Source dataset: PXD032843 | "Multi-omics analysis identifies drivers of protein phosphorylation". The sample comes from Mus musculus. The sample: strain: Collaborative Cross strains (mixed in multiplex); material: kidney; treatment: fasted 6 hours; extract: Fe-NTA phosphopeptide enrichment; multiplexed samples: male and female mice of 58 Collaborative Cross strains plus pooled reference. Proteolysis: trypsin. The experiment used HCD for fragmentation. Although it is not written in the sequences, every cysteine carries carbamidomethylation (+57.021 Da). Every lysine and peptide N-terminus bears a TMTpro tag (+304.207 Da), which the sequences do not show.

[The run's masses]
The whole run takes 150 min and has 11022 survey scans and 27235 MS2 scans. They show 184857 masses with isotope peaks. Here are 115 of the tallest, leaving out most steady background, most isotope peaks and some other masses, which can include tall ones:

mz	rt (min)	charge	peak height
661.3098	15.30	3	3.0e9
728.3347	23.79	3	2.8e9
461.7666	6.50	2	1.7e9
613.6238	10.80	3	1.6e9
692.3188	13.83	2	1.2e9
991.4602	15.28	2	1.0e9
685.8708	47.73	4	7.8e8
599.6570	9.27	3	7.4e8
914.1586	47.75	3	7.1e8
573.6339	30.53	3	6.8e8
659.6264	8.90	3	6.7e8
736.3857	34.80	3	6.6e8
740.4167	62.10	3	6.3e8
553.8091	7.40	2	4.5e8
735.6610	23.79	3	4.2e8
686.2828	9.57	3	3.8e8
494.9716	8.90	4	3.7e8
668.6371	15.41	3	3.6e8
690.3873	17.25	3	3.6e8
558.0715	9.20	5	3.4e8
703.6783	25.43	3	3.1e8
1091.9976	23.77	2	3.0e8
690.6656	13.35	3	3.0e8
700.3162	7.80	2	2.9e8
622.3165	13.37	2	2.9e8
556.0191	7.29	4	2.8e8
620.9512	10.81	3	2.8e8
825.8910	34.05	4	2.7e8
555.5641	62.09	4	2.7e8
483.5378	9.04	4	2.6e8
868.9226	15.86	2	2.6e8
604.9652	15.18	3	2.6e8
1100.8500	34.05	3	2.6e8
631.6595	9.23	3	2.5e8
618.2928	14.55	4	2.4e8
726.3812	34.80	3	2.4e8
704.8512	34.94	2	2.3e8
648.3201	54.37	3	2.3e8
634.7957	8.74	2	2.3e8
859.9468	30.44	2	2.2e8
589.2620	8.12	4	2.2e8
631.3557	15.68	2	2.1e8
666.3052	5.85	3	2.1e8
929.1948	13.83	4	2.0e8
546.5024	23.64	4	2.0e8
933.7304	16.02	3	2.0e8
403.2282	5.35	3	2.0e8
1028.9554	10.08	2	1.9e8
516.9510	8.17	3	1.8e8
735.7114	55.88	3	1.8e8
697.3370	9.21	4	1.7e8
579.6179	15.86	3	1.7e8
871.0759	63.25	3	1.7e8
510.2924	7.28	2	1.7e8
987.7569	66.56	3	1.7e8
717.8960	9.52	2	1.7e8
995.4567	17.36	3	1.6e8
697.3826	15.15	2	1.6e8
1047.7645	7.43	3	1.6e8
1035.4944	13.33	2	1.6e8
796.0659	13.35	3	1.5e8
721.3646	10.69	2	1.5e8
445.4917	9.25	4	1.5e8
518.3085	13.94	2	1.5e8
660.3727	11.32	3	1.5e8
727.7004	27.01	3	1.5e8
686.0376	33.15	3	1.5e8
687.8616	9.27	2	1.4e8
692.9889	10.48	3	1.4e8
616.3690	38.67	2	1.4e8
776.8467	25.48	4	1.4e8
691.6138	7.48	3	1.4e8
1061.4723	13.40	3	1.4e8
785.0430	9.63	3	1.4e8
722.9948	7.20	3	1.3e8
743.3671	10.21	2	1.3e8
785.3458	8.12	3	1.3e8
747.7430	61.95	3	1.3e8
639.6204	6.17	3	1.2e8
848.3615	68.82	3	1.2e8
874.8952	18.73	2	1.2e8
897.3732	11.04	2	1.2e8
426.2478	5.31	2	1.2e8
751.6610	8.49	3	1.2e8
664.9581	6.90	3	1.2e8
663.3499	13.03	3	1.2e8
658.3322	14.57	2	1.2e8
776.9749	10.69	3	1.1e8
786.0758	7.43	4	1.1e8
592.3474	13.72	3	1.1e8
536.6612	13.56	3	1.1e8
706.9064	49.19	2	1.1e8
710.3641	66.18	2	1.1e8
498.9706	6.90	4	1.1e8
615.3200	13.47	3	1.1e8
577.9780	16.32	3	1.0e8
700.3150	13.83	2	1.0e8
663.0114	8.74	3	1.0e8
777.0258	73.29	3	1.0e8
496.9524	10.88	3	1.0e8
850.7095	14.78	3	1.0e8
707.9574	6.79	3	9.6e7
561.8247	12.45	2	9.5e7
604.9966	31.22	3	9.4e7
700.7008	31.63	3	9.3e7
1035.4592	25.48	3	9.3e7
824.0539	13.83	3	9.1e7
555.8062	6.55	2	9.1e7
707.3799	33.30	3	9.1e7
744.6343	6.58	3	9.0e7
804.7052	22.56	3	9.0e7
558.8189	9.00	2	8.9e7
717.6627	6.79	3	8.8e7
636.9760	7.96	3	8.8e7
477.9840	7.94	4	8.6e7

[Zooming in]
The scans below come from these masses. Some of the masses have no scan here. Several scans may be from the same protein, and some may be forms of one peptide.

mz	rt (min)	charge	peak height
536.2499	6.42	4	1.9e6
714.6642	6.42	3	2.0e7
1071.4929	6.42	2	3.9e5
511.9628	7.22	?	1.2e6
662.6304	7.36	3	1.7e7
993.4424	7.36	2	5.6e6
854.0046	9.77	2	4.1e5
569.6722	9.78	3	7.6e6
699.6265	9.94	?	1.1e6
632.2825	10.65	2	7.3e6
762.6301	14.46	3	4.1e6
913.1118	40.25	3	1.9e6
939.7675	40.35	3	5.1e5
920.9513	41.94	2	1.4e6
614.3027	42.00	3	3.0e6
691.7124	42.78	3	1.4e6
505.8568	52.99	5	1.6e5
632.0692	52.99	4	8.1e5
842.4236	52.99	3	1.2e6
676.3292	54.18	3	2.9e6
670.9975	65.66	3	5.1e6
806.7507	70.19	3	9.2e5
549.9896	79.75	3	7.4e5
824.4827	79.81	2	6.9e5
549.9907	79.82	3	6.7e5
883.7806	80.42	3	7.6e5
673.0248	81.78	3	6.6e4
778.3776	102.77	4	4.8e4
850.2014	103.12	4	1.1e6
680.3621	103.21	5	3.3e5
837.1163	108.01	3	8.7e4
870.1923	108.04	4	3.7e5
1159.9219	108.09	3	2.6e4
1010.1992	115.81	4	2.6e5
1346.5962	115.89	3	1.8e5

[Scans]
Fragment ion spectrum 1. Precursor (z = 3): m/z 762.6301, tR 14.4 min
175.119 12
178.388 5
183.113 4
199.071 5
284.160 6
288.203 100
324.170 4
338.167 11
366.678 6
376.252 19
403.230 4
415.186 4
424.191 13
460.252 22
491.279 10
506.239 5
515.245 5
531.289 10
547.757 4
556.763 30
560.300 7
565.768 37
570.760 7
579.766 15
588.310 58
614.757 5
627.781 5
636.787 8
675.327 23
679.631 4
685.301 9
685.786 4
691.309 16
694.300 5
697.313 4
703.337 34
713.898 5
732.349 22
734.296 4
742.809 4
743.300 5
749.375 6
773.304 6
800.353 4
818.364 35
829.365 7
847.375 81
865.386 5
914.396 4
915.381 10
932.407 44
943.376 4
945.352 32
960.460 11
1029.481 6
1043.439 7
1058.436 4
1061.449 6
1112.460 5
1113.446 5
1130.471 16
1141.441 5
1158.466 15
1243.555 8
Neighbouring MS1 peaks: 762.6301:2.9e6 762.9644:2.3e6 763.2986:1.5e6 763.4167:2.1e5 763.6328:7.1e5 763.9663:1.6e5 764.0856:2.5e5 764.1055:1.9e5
Peak labels: 175.119 = y1 +R, 288.203 = y2 +L, 403.230 = y3 +D, 460.252 = y4 +G, 531.289 = y5 +A, 588.310 = y6 +G, 703.337 = y7 +D, 818.364 = y8 +D, 932.407 = y9 +N, 1061.449 = y10 +E, 376.252 = b1 +A, 491.279 = b2 +D, 773.304 = b4 +S[Phospho]D, 945.352 = b6 +GD, 1058.436 = b7 +L, 800.353 = y8-H2O, 914.396 = y9-H2O, 915.381 = y9-NH3, 1043.439 = y10-H2O, 1130.471 = y11-H3PO4, 1243.555 = y12-H3PO4, 560.300 = b3-H3PO4, 675.327 = b4-H3PO4, 732.349 = b5-H3PO4, 847.375 = b6-H3PO4, 960.460 = b7-H3PO4
Possible sequences:
1. ADS[Phospho]DGDLS[Phospho]ENDDGAGDLR 0.99

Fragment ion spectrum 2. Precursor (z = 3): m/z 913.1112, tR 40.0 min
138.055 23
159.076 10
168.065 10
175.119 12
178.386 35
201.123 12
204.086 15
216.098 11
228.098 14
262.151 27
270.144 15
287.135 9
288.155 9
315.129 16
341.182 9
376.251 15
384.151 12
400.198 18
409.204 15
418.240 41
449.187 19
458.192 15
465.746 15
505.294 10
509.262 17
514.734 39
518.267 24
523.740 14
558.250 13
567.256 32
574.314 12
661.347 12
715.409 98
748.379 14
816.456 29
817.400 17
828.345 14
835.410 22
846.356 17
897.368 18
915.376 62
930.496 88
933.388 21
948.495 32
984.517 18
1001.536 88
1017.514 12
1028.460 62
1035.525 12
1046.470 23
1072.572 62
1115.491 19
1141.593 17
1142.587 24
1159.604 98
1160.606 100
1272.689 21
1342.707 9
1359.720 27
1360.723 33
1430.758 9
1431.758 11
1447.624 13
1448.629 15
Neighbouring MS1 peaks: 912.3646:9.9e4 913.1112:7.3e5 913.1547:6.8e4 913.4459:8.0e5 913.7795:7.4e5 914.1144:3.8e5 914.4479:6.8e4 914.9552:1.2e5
Peak labels: 175.119 = y1 +R, 262.151 = y2 +S, 418.240 = y4 +GV, 715.409 = y7 +PTV, 816.456 = y8 +T, 930.496 = y9 +N, 1001.536 = y10 +A, 1072.572 = y11 +A, 1159.604 = y12 +S, 1272.689 = y13 +L, 1359.720 = y14 +S, 1430.758 = y15 +A, 376.251 = b1 +A, 505.294 = b2 +E, 846.356 = b5 +S[Phospho]SS, 933.388 = b6 +S, 1046.470 = b7 +I, 984.517 = y10-NH3, 1141.593 = y12-H2O, 1142.587 = y12-NH3, 574.314 = b3-H3PO4, 661.347 = b4-H3PO4, 748.379 = b5-H3PO4, 828.345 = b5-H2O, 835.410 = b6-H3PO4, 915.376 = b6-H2O, 948.495 = b7-H3PO4, 1028.460 = b7-H2O, 1035.525 = b8-H3PO4, 1115.491 = b8-H2O, 1447.624 = b12-H2O, 159.076 = int SA, 201.123 = int SI, 216.098 = int NT, 270.144 = int SSI-H2O, 287.135 = int ANT, 288.155 = int SSI, 1160.606 = y12 M+1, 1360.723 = y14 M+1, 1431.758 = y15 M+1, 1448.629 = b12-H2O M+1
Possible sequences:
1. AES[Phospho]SSSISSSASLSAANTPTVGVSR 0.95

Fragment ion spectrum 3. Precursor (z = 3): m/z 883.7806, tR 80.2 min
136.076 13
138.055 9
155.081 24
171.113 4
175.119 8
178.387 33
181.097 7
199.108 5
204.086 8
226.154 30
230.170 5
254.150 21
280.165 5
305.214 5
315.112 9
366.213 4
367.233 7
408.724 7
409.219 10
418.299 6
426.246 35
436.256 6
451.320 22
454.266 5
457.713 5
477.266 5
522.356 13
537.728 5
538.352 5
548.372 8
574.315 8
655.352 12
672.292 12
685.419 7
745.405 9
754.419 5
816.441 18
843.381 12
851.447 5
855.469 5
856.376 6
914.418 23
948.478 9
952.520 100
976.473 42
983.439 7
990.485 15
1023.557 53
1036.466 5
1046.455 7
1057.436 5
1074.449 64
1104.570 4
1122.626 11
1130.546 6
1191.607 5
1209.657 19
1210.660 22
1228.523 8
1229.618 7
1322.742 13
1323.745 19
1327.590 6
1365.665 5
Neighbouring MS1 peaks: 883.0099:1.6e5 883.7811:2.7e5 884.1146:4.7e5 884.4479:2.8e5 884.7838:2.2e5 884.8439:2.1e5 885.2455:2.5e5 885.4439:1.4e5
Peak labels: 175.119 = y1 +R, 426.246 = y4 +PPG, 655.352 = y6 +TQ, 754.419 = y7 +V, 855.469 = y8 +T, 952.520 = y9 +P, 1023.557 = y10 +A, 1122.626 = y11 +V, 1209.657 = y12 +S, 1322.742 = y13 +L, 418.299 = b1 +L, 843.381 = b4 +S[Phospho]EE, 914.418 = b5 +A, 1074.449 = b6 +C, 1228.523 = b8 +PG, 1327.590 = b9 +V, 409.219 = y4-NH3, 745.405 = b4-H3PO4, 816.441 = b5-H3PO4, 976.473 = b6-H3PO4, 1130.546 = b8-H3PO4, 1229.618 = b9-H3PO4, 1046.455 = a6, 155.081 = int PG, 171.113 = int VA, 181.097 = int PT-H2O, 199.108 = int PT, 254.150 = int PGV, 315.112 = int CPG, 367.233 = int PGVL, 454.266 = int PGVLS, 305.214 = intact tag, 1210.660 = y12 M+1, 1323.745 = y13 M+1
Possible sequences:
1. LS[Phospho]EEACPGVLSVAPTVTQPPGR 0.99

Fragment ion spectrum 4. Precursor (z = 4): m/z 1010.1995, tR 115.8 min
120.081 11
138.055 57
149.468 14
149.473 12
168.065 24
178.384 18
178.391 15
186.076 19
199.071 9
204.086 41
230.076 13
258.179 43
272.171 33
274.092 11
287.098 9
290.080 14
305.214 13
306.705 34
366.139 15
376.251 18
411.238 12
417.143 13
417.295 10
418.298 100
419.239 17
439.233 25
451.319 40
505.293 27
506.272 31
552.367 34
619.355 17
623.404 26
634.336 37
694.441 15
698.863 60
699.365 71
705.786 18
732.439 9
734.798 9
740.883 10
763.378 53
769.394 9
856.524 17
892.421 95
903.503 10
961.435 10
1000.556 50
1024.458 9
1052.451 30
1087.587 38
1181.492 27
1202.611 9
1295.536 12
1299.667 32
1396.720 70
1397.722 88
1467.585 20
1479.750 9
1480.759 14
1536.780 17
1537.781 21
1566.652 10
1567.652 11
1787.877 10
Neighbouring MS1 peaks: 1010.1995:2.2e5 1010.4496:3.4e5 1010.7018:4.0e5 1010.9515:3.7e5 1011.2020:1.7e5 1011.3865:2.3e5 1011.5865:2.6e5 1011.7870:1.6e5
Peak labels: 272.171 = y2 +PR, 419.239 = y3 +F, 506.272 = y4 +S, 619.355 = y5 +L, 732.439 = y6 +L, 903.503 = y8 +GN, 1000.556 = y9 +P, 1087.587 = y10 +S, 1202.611 = y11 +D, 1299.667 = y12 +P, 1396.720 = y13 +P, 698.863 = y13 2+, 376.251 = b1 +A, 505.293 = b2 +E, 634.336 = b3 +E, 763.378 = b4 +E, 892.421 = b5 +E, 1052.451 = b6 +C, 1181.492 = b7 +E, 1295.536 = b8 +N, 1467.585 = b10 +DG, 1566.652 = b11 +V, 1479.750 = y14-H3PO4, 1536.780 = y15-H3PO4, 1024.458 = a6, 230.076 = int ND, 287.098 = int NDG, 290.080 = int EC, 120.081 = Imm-F, 305.214 = intact tag, 699.365 = y13 2+ M+1, 1397.722 = y13 M+1, 1480.759 = y14-H3PO4 M+1, 1537.781 = y15-H3PO4 M+1, 1567.652 = b11 M+1
Possible sequences:
1. AEEEECENDGVGGSLLCSYGT[Phospho]PPDSPGNLLSFPR 0.70
2. AEEEECENDGVGGS[Phospho]LLCSYGTPPDSPGNLLSFPR 0.20
3. AEEEECENDGVGGSLLCS[Phospho]YGTPPDSPGNLLSFPR 0.10

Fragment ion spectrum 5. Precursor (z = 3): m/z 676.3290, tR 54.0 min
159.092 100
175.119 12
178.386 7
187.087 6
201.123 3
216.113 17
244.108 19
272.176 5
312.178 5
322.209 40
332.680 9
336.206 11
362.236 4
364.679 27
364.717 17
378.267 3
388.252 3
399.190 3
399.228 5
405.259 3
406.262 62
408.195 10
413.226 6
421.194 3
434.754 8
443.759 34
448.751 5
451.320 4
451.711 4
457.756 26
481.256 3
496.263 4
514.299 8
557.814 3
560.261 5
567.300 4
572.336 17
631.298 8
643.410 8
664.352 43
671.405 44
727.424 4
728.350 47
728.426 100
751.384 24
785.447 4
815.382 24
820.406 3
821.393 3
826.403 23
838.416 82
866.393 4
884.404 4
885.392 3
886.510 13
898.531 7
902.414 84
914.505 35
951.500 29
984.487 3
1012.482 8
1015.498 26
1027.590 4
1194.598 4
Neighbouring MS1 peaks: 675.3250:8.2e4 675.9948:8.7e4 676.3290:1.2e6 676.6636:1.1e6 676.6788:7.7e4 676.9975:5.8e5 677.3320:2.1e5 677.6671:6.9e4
Peak labels: 175.119 = y1 +R, 312.178 = y2 +H, 413.226 = y3 +T, 560.261 = y4 +M[Oxidation], 631.298 = y5 +A, 728.350 = y6 +P, 364.679 = y6 2+, 815.382 = y7 +S, 408.195 = y7 2+, 902.414 = y8 +S, 451.711 = y8 2+, 1015.498 = y9 +L, 406.262 = b1 +T, 826.403 = b5, 1012.482 = b6 +W, 496.263 = y4-CH4SO, 567.300 = y5-CH4SO, 664.352 = y6-CH4SO, 332.680 = y6-CH4SO 2+, 751.384 = y7-CH4SO, 399.190 = y7-H2O 2+, 838.416 = y8-CH4SO, 884.404 = y8-H2O, 885.392 = y8-NH3, 951.500 = y9-CH4SO, 572.336 = b3-H3PO4, 671.405 = b4-H3PO4, 728.426 = b5-H3PO4, 914.505 = b6-H3PO4, 1027.590 = b7-H3PO4, 1194.598 = b8-H2O, 378.267 = a1, 984.487 = a6, 201.123 = int LS, 216.113 = int GW-CO, 244.108 = int GW, 159.092 = Imm-W
Possible sequences:
1. TPS[Phospho]VGWLSSPAM[Oxidation]THR 0.90
2. T[Phospho]PSVGWLSSPAM[Oxidation]THR 0.10

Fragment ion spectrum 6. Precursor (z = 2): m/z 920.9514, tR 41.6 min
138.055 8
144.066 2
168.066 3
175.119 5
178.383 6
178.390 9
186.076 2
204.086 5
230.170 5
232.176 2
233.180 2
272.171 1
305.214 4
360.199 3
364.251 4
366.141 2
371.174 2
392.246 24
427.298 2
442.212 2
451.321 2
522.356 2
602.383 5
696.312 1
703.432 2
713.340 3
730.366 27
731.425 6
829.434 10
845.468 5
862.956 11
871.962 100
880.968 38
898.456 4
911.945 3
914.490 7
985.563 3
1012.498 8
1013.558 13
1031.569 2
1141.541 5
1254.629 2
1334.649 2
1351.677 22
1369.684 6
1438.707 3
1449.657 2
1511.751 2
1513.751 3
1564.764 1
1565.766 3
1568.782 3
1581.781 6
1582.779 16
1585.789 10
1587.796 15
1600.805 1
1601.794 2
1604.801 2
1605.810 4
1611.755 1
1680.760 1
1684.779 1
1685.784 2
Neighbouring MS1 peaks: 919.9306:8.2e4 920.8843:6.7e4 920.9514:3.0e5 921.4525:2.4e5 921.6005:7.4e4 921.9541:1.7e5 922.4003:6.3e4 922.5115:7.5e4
Peak labels: 175.119 = y1 +R, 360.199 = y3 +AN, 730.366 = y6 +PCL, 829.434 = y7 +V, 1449.657 = y12, 392.246 = b1 +S, 602.383 = b3 +PL, 731.425 = b4 +E, 845.468 = b5 +N, 713.340 = y6-NH3, 898.456 = y8-H3PO4, 1141.541 = y10-H3PO4, 1254.629 = y11-H3PO4, 1351.677 = y12-H3PO4, 914.490 = b6-H3PO4, 1013.558 = b7-H3PO4, 364.251 = a1, 703.432 = a4, 871.962 = prec-H3PO4 2+, 911.945 = prec-H2O 2+, 371.174 = int PCL, 442.212 = int PCLA, 305.214 = intact tag
Possible sequences:
1. SPLENS[Phospho]VPCLANR 0.99

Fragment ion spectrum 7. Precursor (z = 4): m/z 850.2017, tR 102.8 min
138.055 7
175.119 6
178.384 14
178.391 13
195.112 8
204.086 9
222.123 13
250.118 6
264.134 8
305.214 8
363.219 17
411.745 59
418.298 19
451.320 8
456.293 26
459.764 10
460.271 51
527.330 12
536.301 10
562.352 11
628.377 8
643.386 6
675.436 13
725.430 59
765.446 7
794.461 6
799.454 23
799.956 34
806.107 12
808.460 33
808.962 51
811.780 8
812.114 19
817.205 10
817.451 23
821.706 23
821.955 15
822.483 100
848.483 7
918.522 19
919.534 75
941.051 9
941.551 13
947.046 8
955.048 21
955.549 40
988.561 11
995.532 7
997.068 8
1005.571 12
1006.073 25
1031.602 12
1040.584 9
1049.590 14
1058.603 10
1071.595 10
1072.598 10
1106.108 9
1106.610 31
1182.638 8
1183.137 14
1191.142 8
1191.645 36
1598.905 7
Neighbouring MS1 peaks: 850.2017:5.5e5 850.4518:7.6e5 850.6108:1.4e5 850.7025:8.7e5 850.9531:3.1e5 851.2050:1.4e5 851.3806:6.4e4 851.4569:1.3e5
Peak labels: 175.119 = y1 +R, 456.293 = y4 +PLA, 527.330 = y5 +A, 628.377 = y6 +T, 725.430 = y7 +P, 363.219 = y7 2+, 822.483 = y8 +P, 411.745 = y8 2+, 919.534 = y9 +P, 460.271 = y9 2+, 418.298 = b1 +L, 562.352 = b3 +SG, 675.436 = b4 +I, 918.522 = b6 +NE, 1031.602 = b7 +I, 808.460 = b12 2+, 955.048 = b15 2+ +PPV, 1005.571 = b16 2+ +T, 1106.108 = b18 2+ +SN, 988.561 = y10-H3PO4, 1191.645 = y23-H3PO4 2+, 799.454 = b12-H2O 2+, 1191.142 = b20-H3PO4 2+, 195.112 = int PP, 305.214 = intact tag, 799.956 = b12-H2O 2+ M+1, 808.962 = b12 2+ M+1, 955.549 = b15 2+ M+1, 1006.073 = b16 2+ M+1
Possible sequences:
1. LSGINEIPRPFSPPVTSNTS[Phospho]PPPTAPLAR 0.95

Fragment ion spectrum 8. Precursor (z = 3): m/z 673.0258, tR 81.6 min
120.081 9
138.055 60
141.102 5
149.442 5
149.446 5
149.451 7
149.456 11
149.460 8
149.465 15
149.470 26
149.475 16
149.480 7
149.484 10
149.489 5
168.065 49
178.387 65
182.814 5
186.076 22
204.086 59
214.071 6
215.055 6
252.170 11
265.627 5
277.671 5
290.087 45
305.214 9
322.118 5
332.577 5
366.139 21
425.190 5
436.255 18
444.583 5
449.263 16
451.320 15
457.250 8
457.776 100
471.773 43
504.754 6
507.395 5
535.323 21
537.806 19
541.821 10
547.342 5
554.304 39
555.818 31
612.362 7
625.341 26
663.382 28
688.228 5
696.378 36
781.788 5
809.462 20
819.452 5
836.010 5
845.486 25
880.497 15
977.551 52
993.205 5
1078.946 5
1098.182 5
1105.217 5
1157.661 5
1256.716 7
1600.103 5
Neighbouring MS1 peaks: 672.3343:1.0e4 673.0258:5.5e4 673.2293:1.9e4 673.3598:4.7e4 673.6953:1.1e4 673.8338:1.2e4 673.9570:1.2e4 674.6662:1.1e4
Peak labels: 457.250 = y5, 554.304 = y6 +P, 625.341 = y7 +A, 696.378 = y8 +A, 809.462 = y9 +L, 880.497 = y10 +A, 977.551 = y11 +P, 537.806 = y12 2+ +P, 436.255 = b1 +M, 535.323 = b2 +V, 663.382 = b3 +Q, 1256.716 = y14-H3PO4, 845.486 = b5-H3PO4, 305.214 = intact tag
Possible sequences:
1. MVQLS[Phospho]PPALAAPAGPGR 0.99

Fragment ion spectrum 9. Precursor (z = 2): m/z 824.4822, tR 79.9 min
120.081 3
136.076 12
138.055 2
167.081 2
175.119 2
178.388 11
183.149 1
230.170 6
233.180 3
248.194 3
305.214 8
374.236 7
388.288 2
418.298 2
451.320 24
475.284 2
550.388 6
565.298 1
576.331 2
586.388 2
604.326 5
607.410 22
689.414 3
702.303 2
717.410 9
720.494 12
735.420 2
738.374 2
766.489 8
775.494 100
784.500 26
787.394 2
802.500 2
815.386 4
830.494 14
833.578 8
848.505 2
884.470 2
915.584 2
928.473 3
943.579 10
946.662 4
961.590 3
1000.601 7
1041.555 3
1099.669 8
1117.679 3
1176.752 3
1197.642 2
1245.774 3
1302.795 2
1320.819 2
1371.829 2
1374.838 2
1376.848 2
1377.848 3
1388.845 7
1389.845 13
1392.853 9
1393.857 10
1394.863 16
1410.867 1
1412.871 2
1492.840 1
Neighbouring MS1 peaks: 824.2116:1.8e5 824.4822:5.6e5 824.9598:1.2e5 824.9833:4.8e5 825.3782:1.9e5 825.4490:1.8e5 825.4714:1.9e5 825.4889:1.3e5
Peak labels: 451.320 = y1 +K, 550.388 = y2 +V, 607.410 = y3 +G, 720.494 = y4 +L, 833.578 = y5 +L, 946.662 = y6 +L, 1176.752 = y8 +TE, 702.303 = b3 +S[Phospho]TE, 815.386 = b4 +L, 928.473 = b5 +L, 1041.555 = b6 +L, 1197.642 = b8 +GV, 475.284 = b2-H3PO4, 604.326 = b3-H3PO4, 717.410 = b4-H3PO4, 830.494 = b5-H3PO4, 943.579 = b6-H3PO4, 1000.601 = b7-H3PO4, 1099.669 = b8-H3PO4, 787.394 = a4, 775.494 = prec-H3PO4 2+, 305.214 = intact tag
Possible sequences:
1. S[Phospho]TELLLGVK 0.98

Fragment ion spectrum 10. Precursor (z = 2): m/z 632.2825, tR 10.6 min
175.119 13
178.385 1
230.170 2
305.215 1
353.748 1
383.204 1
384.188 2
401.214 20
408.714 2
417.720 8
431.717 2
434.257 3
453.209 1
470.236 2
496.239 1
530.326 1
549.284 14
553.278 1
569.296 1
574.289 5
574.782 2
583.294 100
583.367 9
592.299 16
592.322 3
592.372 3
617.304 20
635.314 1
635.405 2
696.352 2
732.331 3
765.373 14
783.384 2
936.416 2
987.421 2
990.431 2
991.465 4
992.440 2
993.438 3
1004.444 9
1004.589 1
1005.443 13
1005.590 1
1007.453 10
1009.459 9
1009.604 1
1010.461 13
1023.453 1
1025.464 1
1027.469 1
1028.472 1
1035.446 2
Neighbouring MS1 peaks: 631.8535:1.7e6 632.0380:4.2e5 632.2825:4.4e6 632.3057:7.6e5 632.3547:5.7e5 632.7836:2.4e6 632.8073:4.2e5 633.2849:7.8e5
Peak labels: 175.119 = y1 +R, 401.214 = y3 +PE, 434.257 = b1 +E, 549.284 = b2 +D, 696.352 = b3 +F, 383.204 = y3-H2O, 384.188 = y3-NH3, 470.236 = y4-H3PO4, 617.304 = y5-H3PO4, 732.331 = y6-H3PO4, 765.373 = b4-H3PO4, 991.465 = b6-H3PO4, 583.294 = prec-H3PO4 2+, 305.215 = intact tag
Possible sequences:
1. EDFS[Phospho]PER 0.80

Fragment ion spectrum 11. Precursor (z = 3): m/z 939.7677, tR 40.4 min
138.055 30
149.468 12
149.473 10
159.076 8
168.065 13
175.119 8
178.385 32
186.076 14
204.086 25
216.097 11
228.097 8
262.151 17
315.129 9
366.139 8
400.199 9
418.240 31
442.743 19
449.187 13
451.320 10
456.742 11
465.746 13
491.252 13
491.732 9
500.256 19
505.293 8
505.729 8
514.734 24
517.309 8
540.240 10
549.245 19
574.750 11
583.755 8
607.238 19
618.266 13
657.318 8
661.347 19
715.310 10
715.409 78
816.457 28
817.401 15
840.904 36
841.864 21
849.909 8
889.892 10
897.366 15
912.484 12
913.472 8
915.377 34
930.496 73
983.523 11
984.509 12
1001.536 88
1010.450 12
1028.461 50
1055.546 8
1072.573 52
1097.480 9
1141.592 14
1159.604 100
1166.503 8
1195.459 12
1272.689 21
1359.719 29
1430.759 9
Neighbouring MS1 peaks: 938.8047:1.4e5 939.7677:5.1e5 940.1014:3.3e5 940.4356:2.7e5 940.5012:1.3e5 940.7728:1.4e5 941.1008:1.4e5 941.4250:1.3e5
Peak labels: 175.119 = y1 +R, 262.151 = y2 +S, 418.240 = y4 +GV, 517.309 = y5 +V, 715.409 = y7 +PT, 816.457 = y8 +T, 930.496 = y9 +N, 1001.536 = y10 +A, 1072.573 = y11 +A, 1159.604 = y12 +S, 1272.689 = y13 +L, 1359.719 = y14 +S, 1430.759 = y15 +A, 505.293 = b2 +AE, 912.484 = y9-H2O, 913.472 = y9-NH3, 983.523 = y10-H2O, 984.509 = y10-NH3, 1055.546 = y11-NH3, 1141.592 = y12-H2O, 661.347 = b4-H3PO4, 915.377 = b6-H3PO4, 1028.461 = b7-H3PO4, 1195.459 = b8-H2O, 159.076 = int SA, 216.097 = int NT
Possible sequences:
1. AES[Phospho]SSS[Phospho]ISSSASLSAANTPTVGVSR 0.25
2. AES[Phospho]SS[Phospho]SISSSASLSAANTPTVGVSR 0.25
3. AESS[Phospho]S[Phospho]SISSSASLSAANTPTVGVSR 0.15
4. AESS[Phospho]SS[Phospho]ISSSASLSAANTPTVGVSR 0.15

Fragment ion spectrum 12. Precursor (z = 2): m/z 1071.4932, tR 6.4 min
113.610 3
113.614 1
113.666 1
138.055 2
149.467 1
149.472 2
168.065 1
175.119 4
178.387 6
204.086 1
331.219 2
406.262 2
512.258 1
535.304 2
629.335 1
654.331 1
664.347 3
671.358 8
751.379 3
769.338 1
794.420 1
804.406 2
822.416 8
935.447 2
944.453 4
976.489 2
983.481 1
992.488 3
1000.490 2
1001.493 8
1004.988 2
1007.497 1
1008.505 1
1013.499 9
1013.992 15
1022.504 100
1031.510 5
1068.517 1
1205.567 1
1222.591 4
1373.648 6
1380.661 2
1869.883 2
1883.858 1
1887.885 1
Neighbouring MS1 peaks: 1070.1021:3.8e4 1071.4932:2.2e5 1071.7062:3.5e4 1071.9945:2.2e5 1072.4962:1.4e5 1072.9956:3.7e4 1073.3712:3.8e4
Peak labels: 175.119 = y1 +R, 331.219 = y2 +R, 769.338 = y6, 406.262 = b1 +T, 535.304 = b2 +E, 664.347 = b3 +E, 751.379 = b4 +S, 822.416 = b5 +A, 976.489 = b7 +PG, 1373.648 = b12, 671.358 = y6-H3PO4, 1068.517 = y11-H3PO4, 1222.591 = y13-H3PO4, 1380.661 = y15-H3PO4, 804.406 = b5-H2O, 1869.883 = b17-H3PO4, 935.447 = b17-H3PO4 2+, 794.420 = a5, 1022.504 = prec-H3PO4 2+
Possible sequences:
1. TEESAPGPGGADAAS[Phospho]ERR 0.99

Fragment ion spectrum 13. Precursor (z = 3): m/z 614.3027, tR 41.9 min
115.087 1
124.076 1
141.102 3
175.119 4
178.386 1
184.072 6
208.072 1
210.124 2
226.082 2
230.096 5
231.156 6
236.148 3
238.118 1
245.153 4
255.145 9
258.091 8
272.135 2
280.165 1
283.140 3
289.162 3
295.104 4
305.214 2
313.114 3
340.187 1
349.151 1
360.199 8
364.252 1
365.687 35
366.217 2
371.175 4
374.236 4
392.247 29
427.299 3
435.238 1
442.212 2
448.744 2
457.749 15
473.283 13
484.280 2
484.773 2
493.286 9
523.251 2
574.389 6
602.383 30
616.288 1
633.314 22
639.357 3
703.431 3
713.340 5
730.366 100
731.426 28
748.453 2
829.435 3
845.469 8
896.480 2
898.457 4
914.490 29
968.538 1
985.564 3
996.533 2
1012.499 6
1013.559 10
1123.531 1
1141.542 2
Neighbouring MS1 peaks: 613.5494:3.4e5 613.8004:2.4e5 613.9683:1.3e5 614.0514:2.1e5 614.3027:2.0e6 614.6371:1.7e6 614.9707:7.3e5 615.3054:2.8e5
Same neutral mass as scan 6, at another charge and at about the same time. Shared peaks include that scan's b1, b3, b4, b5, y1, y3, y6 and y7.
Peak labels: 175.119 = y1 +R, 289.162 = y2 +N, 360.199 = y3 +A, 473.283 = y4 +L, 633.314 = y5 +C, 730.366 = y6 +P, 365.687 = y6 2+, 829.435 = y7 +V, 392.247 = b1 +S, 602.383 = b3 +PL, 731.426 = b4 +E, 845.469 = b5 +N, 272.135 = y2-NH3, 616.288 = y5-NH3, 713.340 = y6-NH3, 898.457 = y8-H3PO4, 1141.542 = y10-H3PO4, 914.490 = b6-H3PO4, 1013.559 = b7-H3PO4, 364.252 = a1, 574.389 = a3, 703.431 = a4, 230.096 = int PC-CO, 258.091 = int PC, 340.187 = int PLE, 371.175 = int PCL, 442.212 = int PCLA, 305.214 = intact tag
Possible sequences:
1. SPLENS[Phospho]VPCLANR 0.99

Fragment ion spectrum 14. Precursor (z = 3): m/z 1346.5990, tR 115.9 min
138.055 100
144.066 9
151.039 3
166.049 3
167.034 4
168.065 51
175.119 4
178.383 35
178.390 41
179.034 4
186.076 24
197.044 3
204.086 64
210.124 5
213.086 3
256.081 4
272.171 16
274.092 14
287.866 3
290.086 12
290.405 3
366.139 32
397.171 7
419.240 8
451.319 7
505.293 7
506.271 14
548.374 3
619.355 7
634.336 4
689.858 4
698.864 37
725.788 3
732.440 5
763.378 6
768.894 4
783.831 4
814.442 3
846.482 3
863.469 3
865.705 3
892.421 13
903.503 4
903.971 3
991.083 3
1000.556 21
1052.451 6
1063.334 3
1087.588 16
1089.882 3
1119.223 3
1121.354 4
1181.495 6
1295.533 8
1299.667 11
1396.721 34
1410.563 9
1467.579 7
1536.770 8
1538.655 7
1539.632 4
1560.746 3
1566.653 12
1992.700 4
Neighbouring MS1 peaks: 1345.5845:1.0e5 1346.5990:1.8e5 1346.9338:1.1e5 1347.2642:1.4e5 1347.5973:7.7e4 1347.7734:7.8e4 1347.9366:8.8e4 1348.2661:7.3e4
Peak labels: 175.119 = y1 +R, 272.171 = y2 +P, 419.240 = y3 +F, 210.124 = y3 2+, 506.271 = y4 +S, 619.355 = y5 +L, 732.440 = y6 +L, 846.482 = y7 +N, 903.503 = y8 +G, 1000.556 = y9 +P, 1087.588 = y10 +S, 1299.667 = y12 +PD, 1396.721 = y13 +P, 698.864 = y13 2+, 505.293 = b2 +AE, 634.336 = b3 +E, 763.378 = b4 +E, 892.421 = b5 +E, 1052.451 = b6 +C, 1181.495 = b7 +E, 1295.533 = b8 +N, 1410.563 = b9 +D, 1467.579 = b10 +G, 1566.653 = b11 +V, 689.858 = y13-H2O 2+, 1536.770 = y15-H3PO4, 768.894 = y15-H3PO4 2+, 1538.655 = a11, 397.171 = int PPDS
Possible sequences:
1. AEEEECENDGVGGSLLCSYGT[Phospho]PPDSPGNLLSFPR 0.90

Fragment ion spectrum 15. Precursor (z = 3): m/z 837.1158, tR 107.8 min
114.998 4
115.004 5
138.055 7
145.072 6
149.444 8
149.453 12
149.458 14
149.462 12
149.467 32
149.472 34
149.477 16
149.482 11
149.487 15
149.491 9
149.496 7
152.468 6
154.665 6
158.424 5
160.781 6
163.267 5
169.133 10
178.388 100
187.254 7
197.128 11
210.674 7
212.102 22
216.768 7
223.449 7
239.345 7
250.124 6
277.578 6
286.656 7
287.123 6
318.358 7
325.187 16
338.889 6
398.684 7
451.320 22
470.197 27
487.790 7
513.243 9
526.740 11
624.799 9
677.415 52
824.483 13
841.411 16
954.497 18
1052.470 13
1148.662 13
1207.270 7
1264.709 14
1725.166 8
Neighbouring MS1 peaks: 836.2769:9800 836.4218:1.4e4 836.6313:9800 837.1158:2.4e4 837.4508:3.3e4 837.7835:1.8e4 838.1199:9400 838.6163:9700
Peak labels: 451.320 = y1 +K, 677.415 = y3 +PE, 824.483 = y4 +F, 1148.662 = y7 +PNL, 470.197 = b5 2+, 1052.470 = b6 +I, 526.740 = b6 2+, 624.799 = b8 2+ +PV, 841.411 = b5-H3PO4, 954.497 = b6-H3PO4, 325.187 = int IPN
Possible sequences:
1. SHS[Phospho]QDIPVIPNLFPEK 0.70
2. S[Phospho]HSQDIPVIPNLFPEK 0.20

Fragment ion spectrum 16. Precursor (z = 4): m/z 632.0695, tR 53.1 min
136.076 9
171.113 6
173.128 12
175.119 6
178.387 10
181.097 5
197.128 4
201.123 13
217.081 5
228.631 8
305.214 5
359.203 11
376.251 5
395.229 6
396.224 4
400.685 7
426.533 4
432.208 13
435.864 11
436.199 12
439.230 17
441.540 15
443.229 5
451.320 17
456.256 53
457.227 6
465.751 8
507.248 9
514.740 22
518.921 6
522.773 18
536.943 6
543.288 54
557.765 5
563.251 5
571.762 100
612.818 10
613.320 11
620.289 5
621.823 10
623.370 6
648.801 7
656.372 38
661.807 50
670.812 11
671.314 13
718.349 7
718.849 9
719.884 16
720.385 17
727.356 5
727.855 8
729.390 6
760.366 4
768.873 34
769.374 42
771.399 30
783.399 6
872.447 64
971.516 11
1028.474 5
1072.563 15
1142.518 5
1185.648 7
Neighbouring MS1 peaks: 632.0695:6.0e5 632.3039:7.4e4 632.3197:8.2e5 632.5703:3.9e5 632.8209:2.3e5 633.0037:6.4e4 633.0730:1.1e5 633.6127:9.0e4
Peak labels: 175.119 = y1 +R, 359.203 = y3 +PS, 456.256 = y4 +P, 228.631 = y4 2+, 543.288 = y5 +S, 656.372 = y6 +I, 771.399 = y7 +D, 872.447 = y8 +T, 971.516 = y9 +V, 1072.563 = y10 +T, 1185.648 = y11 +L, 400.685 = b4 2+, 457.227 = b5 2+ +I, 1028.474 = b6 +D, 514.740 = b6 2+, 1142.518 = b7 +N, 571.762 = b7 2+, 620.289 = b8 2+ +P, 670.812 = b9 2+ +T, 727.356 = b10 2+ +L, 439.230 = y4-NH3, 465.751 = b6-H3PO4 2+, 522.773 = b7-H3PO4 2+, 563.251 = b7-NH3 2+, 621.823 = b9-H3PO4 2+, 661.807 = b9-H2O 2+, 718.349 = b10-H2O 2+, 768.873 = b11-H2O 2+, 173.128 = int TV-CO, 201.123 = int TV, 217.081 = int TD, 395.229 = int ISPP, 305.214 = intact tag, 671.314 = b9 2+ M+1, 718.849 = b10-H2O 2+ M+1, 727.855 = b10 2+ M+1, 769.374 = b11-H2O 2+ M+1
Possible sequences:
1. RGS[Phospho]DIDNPTLTVTDISPPSR 0.99

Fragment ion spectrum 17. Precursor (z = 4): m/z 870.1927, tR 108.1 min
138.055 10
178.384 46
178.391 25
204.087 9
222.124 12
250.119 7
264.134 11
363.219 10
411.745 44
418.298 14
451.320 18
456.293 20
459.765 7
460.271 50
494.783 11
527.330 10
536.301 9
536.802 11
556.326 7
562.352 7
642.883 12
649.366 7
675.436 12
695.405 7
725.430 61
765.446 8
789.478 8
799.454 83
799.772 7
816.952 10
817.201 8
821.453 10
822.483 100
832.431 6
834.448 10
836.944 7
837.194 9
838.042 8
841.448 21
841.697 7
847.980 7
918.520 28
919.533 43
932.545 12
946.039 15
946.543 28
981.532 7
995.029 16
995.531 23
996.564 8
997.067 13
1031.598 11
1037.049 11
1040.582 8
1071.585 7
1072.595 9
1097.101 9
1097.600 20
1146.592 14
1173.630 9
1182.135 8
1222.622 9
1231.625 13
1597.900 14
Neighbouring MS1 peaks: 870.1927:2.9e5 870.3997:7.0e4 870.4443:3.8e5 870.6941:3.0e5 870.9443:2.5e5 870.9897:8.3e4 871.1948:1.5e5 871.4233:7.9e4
Compared with scan 7, the neutral mass is about 79.96 Da heavier. Shared peaks include scan 7's y4, y5, y7, y7 2+, y8, y8 2+, y9 and y9 2+. Shifted by that mass, divided by the ion's charge: scan 7's b15 2+ to 995.029.
Peak labels: 456.293 = y4, 527.330 = y5 +A, 725.430 = y7 +PT, 363.219 = y7 2+, 822.483 = y8 +P, 411.745 = y8 2+, 919.533 = y9 +P, 460.271 = y9 2+, 418.298 = b1 +L, 562.352 = b3 +SG, 675.436 = b4 +I, 789.478 = b5 +N, 918.520 = b6 +E, 1031.598 = b7 +I, 642.883 = b9 2+ +PR, 995.029 = b15 2+, 494.783 = y10-H3PO4 2+, 1231.625 = y23-H3PO4 2+, 1597.900 = b12-H3PO4, 799.454 = b12-H3PO4 2+, 847.980 = b13-H3PO4 2+, 946.039 = b15-H3PO4 2+, 996.564 = b16-H3PO4 2+, 1037.049 = b16-NH3 2+, 1097.101 = b18-H3PO4 2+, 946.543 = b15-H3PO4 2+ M+1, 995.531 = b15 2+ M+1, 997.067 = b16-H3PO4 2+ M+1, 1097.600 = b18-H3PO4 2+ M+1
Possible sequences:
1. LSGINEIPRPFS[Phospho]PPVTSNTS[Phospho]PPPTAPLAR 0.95

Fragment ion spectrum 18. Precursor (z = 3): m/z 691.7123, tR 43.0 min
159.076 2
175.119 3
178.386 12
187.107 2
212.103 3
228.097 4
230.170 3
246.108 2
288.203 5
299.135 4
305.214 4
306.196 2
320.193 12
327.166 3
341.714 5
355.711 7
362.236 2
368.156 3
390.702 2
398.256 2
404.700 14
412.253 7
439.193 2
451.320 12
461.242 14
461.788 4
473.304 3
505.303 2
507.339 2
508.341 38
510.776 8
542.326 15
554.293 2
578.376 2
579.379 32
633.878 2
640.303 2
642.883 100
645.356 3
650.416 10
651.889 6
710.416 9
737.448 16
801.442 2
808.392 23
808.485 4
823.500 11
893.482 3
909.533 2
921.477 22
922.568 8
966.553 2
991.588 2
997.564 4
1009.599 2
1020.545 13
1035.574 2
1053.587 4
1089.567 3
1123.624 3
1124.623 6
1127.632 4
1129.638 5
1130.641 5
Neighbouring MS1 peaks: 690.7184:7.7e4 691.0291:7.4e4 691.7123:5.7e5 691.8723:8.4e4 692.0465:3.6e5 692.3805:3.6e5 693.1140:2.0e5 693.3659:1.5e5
Peak labels: 451.320 = y1 +K, 508.341 = y2 +G, 579.379 = y3 +A, 650.416 = y4 +A, 737.448 = y5 +S, 808.485 = y6 +A, 909.533 = y7 +T, 966.553 = y8 +G, 1053.587 = y9 +S, 473.304 = b2 +PA, 640.303 = b3 +S[Phospho], 808.392 = b5 +PA, 921.477 = b6 +L, 1020.545 = b7 +V, 1035.574 = y9-H2O, 542.326 = b3-H3PO4, 710.416 = b5-H3PO4, 823.500 = b6-H3PO4, 922.568 = b7-H3PO4, 1009.599 = b8-H3PO4, 1089.567 = b8-H2O, 893.482 = a6, 159.076 = int GT, 187.107 = int VS, 228.097 = int SGT-H2O, 246.108 = int SGT, 305.214 = intact tag
Possible sequences:
1. PAS[Phospho]PALVSGTASAAGK 0.99

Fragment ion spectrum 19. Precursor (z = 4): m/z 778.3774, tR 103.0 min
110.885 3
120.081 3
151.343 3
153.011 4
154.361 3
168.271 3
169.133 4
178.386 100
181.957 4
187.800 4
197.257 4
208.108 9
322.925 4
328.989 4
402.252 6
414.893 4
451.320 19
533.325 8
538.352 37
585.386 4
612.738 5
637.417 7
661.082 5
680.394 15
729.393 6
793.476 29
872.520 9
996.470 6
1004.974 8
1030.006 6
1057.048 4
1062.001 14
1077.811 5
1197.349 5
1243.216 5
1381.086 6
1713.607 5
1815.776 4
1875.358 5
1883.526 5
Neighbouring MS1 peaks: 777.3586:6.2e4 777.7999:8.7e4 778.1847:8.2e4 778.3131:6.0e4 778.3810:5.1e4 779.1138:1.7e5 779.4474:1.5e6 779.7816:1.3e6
Peak labels: 451.320 = y1 +K, 538.352 = y2 +S, 637.417 = y3 +V, 533.325 = b2 +LD, 680.394 = b3 +F, 793.476 = b4 +L, 1004.974 = b14 2+, 1062.001 = b15 2+ +N, 402.252 = y5-H3PO4 2+, 872.520 = b5-H2O, 120.081 = Imm-F
Possible sequences:
1. LDFLPEM[Oxidation]MVDHCSLNSS[Phospho]PVSK 0.45
2. LDFLPEMM[Oxidation]VDHCSLNSS[Phospho]PVSK 0.40

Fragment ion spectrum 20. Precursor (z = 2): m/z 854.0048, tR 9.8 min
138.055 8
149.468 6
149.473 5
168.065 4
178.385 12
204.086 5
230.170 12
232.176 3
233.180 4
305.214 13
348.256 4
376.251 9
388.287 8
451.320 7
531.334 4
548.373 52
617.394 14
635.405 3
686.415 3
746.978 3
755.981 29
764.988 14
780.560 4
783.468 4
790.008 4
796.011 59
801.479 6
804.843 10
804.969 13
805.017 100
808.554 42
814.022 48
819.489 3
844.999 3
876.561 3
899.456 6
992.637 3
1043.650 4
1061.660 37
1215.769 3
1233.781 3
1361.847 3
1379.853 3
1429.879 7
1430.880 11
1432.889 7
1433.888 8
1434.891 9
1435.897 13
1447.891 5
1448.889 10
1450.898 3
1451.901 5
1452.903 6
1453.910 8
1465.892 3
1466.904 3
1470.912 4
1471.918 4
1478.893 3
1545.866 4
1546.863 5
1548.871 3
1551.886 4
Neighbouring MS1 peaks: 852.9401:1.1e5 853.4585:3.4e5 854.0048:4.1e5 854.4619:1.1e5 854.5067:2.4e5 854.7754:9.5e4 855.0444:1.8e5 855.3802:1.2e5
Peak labels: 451.320 = y1 +K, 548.373 = y2 +P, 899.456 = y5 +PSS[Phospho], 376.251 = b1 +A, 808.554 = b2 +K, 992.637 = b4 +PS, 617.394 = y3-H3PO4, 801.479 = y5-H3PO4, 1233.781 = y6-H3PO4, 1061.660 = b5-H3PO4, 348.256 = a1, 780.560 = a2, 805.017 = prec-H3PO4 2+, 844.999 = prec-H2O 2+, 305.214 = intact tag
Possible sequences:
1. AKPSS[Phospho]PK 0.98

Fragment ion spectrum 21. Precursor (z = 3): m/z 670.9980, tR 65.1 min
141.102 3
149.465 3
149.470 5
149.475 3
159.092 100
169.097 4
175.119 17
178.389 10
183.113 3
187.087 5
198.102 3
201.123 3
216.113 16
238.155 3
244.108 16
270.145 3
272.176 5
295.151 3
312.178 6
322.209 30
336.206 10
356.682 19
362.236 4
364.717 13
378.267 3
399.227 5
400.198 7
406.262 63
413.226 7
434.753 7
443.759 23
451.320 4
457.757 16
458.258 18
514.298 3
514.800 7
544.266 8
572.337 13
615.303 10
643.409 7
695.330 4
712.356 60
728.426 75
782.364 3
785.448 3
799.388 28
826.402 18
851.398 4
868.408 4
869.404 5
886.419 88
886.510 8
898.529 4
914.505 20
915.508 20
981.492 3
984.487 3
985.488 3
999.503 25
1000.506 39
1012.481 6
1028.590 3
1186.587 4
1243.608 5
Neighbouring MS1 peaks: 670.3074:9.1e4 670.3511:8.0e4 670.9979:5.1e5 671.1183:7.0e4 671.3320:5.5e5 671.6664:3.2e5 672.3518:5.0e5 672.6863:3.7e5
Against scan 5, this peptide measures about 15.99 Da lighter. The peaks in common include scan 5's b1, b5, b6, y1, y2 and y3. Moved by the same mass, divided by the ion's charge: that scan's y4 to 544.266, y5 to 615.303, y6 to 712.356, y6 2+ to 356.682, y7 to 799.388.
Peak labels: 175.119 = y1 +R, 312.178 = y2 +H, 413.226 = y3 +T, 544.266 = y4 +M, 615.303 = y5 +A, 712.356 = y6 +P, 356.682 = y6 2+, 799.388 = y7 +S, 400.198 = y7 2+, 886.419 = y8 +S, 999.503 = y9 +L, 406.262 = b1 +T, 826.402 = b5, 1012.481 = b6 +W, 295.151 = y2-NH3, 695.330 = y6-NH3, 782.364 = y7-NH3, 868.408 = y8-H2O, 981.492 = y9-H2O, 572.337 = b3-H3PO4, 728.426 = b5-H3PO4, 914.505 = b6-H3PO4, 378.267 = a1, 984.487 = a6, 141.102 = int PA-CO, 169.097 = int PA, 183.113 = int LS-H2O, 201.123 = int LS, 216.113 = int GW-CO, 244.108 = int GW, 159.092 = Imm-W, 915.508 = b6-H3PO4 M+1, 985.488 = a6 M+1
Possible sequences:
1. TPS[Phospho]VGWLSSPAMTHR 0.95

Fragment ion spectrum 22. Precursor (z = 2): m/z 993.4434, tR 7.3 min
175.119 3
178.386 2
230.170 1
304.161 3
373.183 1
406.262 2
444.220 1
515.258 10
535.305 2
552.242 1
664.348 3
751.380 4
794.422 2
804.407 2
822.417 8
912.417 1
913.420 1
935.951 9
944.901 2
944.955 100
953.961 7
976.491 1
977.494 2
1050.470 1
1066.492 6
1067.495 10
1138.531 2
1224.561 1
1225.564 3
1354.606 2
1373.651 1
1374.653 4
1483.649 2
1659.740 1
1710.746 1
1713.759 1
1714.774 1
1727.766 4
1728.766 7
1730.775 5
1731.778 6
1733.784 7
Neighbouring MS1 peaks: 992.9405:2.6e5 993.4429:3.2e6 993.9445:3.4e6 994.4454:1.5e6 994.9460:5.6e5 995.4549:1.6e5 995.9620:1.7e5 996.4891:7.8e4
Relative to scan 12, the neutral mass is about 156.10 Da lighter. Shared peaks include scan 12's b1, b2, b3, b4, b5, b7, b12 and y1.
Peak labels: 175.119 = y1 +R, 304.161 = y2 +E, 406.262 = b1 +T, 535.305 = b2 +E, 664.348 = b3 +E, 751.380 = b4 +S, 822.417 = b5 +A, 976.491 = b7 +PG, 1373.651 = b12, 373.183 = y3-H3PO4, 444.220 = y4-H3PO4, 515.258 = y5-H3PO4, 912.417 = y10-H3PO4, 1066.492 = y12-H3PO4, 1224.561 = y14-H3PO4, 804.407 = b5-H2O, 794.422 = a5, 977.494 = b7 M+1
Possible sequences:
1. TEESAPGPGGADAAS[Phospho]ER 0.99

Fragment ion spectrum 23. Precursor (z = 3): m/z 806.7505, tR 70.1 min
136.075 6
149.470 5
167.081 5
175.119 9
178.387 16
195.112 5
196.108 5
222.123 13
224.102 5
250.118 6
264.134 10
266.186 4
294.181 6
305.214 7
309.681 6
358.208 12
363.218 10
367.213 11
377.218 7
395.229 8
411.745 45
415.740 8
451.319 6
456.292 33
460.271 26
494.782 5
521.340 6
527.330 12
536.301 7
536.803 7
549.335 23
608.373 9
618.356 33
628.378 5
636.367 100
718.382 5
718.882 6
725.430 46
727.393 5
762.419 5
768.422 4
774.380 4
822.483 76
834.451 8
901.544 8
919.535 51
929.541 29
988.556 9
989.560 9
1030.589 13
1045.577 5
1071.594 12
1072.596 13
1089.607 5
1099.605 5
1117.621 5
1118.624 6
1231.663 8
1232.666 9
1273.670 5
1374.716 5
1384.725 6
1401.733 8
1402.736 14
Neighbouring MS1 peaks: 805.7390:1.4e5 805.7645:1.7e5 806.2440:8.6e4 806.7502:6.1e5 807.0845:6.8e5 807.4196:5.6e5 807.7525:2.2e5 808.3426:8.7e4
Relative to scan 7, this peptide measures about 979.55 Da lighter. Recurring here: scan 7's y5, y6, y7, y7 2+, y8, y8 2+, y9 and y9 2+.
Peak labels: 175.119 = y1 +R, 456.292 = y4 +PLA, 527.330 = y5 +A, 628.378 = y6 +T, 725.430 = y7 +P, 363.218 = y7 2+, 822.483 = y8 +P, 411.745 = y8 2+, 919.535 = y9 +P, 460.271 = y9 2+, 549.335 = b2 +PF, 636.367 = b3 +S, 929.541 = b6 +PPV, 1030.589 = b7 +T, 1117.621 = b8 +S, 1231.663 = b9 +N, 988.556 = y10-H3PO4, 494.782 = y10-H3PO4 2+, 1089.607 = y11-H3PO4, 618.356 = b3-H2O, 1099.605 = b8-H2O, 1401.733 = b11-H3PO4, 521.340 = a2, 608.373 = a3, 901.544 = a6, 195.112 = int PP, 294.181 = int PPV, 395.229 = int PPVT, 305.214 = intact tag, 989.560 = y10-H3PO4 M+1, 1118.624 = b8 M+1, 1232.666 = b9 M+1
Possible sequences:
1. PFSPPVTSNTS[Phospho]PPPTAPLAR 0.98

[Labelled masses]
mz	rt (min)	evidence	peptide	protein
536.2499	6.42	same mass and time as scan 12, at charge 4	TEESAPGPGGADAAS[Phospho]ERR	Slc47a1
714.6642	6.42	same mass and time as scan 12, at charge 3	TEESAPGPGGADAAS[Phospho]ERR	Slc47a1
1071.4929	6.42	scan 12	TEESAPGPGGADAAS[Phospho]ERR	Slc47a1
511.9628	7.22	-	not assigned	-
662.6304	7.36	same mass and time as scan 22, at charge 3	TEESAPGPGGADAAS[Phospho]ER	Slc47a1
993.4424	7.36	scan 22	TEESAPGPGGADAAS[Phospho]ER	Slc47a1
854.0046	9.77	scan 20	AKPSS[Phospho]PK	Map3k2
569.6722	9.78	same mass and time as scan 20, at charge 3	AKPSS[Phospho]PK	Map3k2
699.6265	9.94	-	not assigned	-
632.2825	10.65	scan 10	EDFS[Phospho]PER (uncertain)	Rbbp6, if the peptide is right
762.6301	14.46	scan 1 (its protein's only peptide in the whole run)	ADS[Phospho]DGDLS[Phospho]ENDDGAGDLR	Akap8 (rests on one peptide)
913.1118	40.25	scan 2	AES[Phospho]SSSISSSASLSAANTPTVGVSR	Fcho2
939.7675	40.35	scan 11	AES[Phospho]SSS[Phospho]ISSSASLSAANTPTVGVSR (only a guess)	Fcho2, if the peptide is right
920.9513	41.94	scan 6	SPLENS[Phospho]VPCLANR	Slc4a4
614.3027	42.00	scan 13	SPLENS[Phospho]VPCLANR	Slc4a4
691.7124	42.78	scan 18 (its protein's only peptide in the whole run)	PAS[Phospho]PALVSGTASAAGK	Sarg (rests on one peptide)
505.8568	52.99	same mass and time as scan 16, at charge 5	RGS[Phospho]DIDNPTLTVTDISPPSR	Map3k2
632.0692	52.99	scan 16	RGS[Phospho]DIDNPTLTVTDISPPSR	Map3k2
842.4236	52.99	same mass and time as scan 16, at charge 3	RGS[Phospho]DIDNPTLTVTDISPPSR	Map3k2
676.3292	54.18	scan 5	TPS[Phospho]VGWLSSPAM[Oxidation]THR (site uncertain)	Slc4a4
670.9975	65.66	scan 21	TPS[Phospho]VGWLSSPAMTHR	Slc4a4
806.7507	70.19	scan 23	PFSPPVTSNTS[Phospho]PPPTAPLAR	Fcho2
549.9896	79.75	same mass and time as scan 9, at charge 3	S[Phospho]TELLLGVK	Rictor
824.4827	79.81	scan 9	S[Phospho]TELLLGVK	Rictor
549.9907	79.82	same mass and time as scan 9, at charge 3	S[Phospho]TELLLGVK	Rictor
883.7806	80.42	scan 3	LS[Phospho]EEACPGVLSVAPTVTQPPGR	Akap1
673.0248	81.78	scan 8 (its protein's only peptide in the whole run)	MVQLS[Phospho]PPALAAPAGPGR	Tal1 (rests on one peptide)
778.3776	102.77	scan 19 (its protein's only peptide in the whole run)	LDFLPEM[Oxidation]MVDHCSLNSS[Phospho]PVSK (site uncertain)	Celf1 (rests on one peptide)
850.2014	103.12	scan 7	LSGINEIPRPFSPPVTSNTS[Phospho]PPPTAPLAR	Fcho2
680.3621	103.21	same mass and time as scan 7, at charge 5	LSGINEIPRPFSPPVTSNTS[Phospho]PPPTAPLAR	Fcho2
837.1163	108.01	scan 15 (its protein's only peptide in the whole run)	SHS[Phospho]QDIPVIPNLFPEK (site uncertain)	Slc5a6 (rests on one peptide)
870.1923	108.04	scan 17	LSGINEIPRPFS[Phospho]PPVTSNTS[Phospho]PPPTAPLAR	Fcho2
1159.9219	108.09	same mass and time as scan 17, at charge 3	LSGINEIPRPFS[Phospho]PPVTSNTS[Phospho]PPPTAPLAR	Fcho2
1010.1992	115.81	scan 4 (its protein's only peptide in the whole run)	AEEEECENDGVGGSLLCSYGT[Phospho]PPDSPGNLLSFPR (site uncertain)	Pip4k2b (rests on one peptide)
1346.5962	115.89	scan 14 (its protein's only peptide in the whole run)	AEEEECENDGVGGSLLCSYGT[Phospho]PPDSPGNLLSFPR	Pip4k2b (rests on one peptide)

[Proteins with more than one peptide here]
- Scans 2, 7, 17 and 23: 3 peptides of F-BAR domain only protein 2 (Fcho2, Q3UQN2). These scans cover residues 476-529 of its 809 residues. Scan 11 may belong here too.
- Scans 5, 6, 13 and 21: 2 peptides of Anion exchange protein (Slc4a4, A0A668KM61). These scans cover residues 246-258 and 269-283 of its 1111 residues.
- Scans 12 and 22: 2 peptides of Multidrug and toxin extrusion protein 1 (Slc47a1, Q8K0H1). These scans cover residues 4-21 of its 567 residues.
- Scans 16 and 20: 2 peptides of mitogen-activated protein kinase kinase kinase (Map3k2, G5E8L8). These scans cover residues 33-39 and 329-348 of its 619 residues.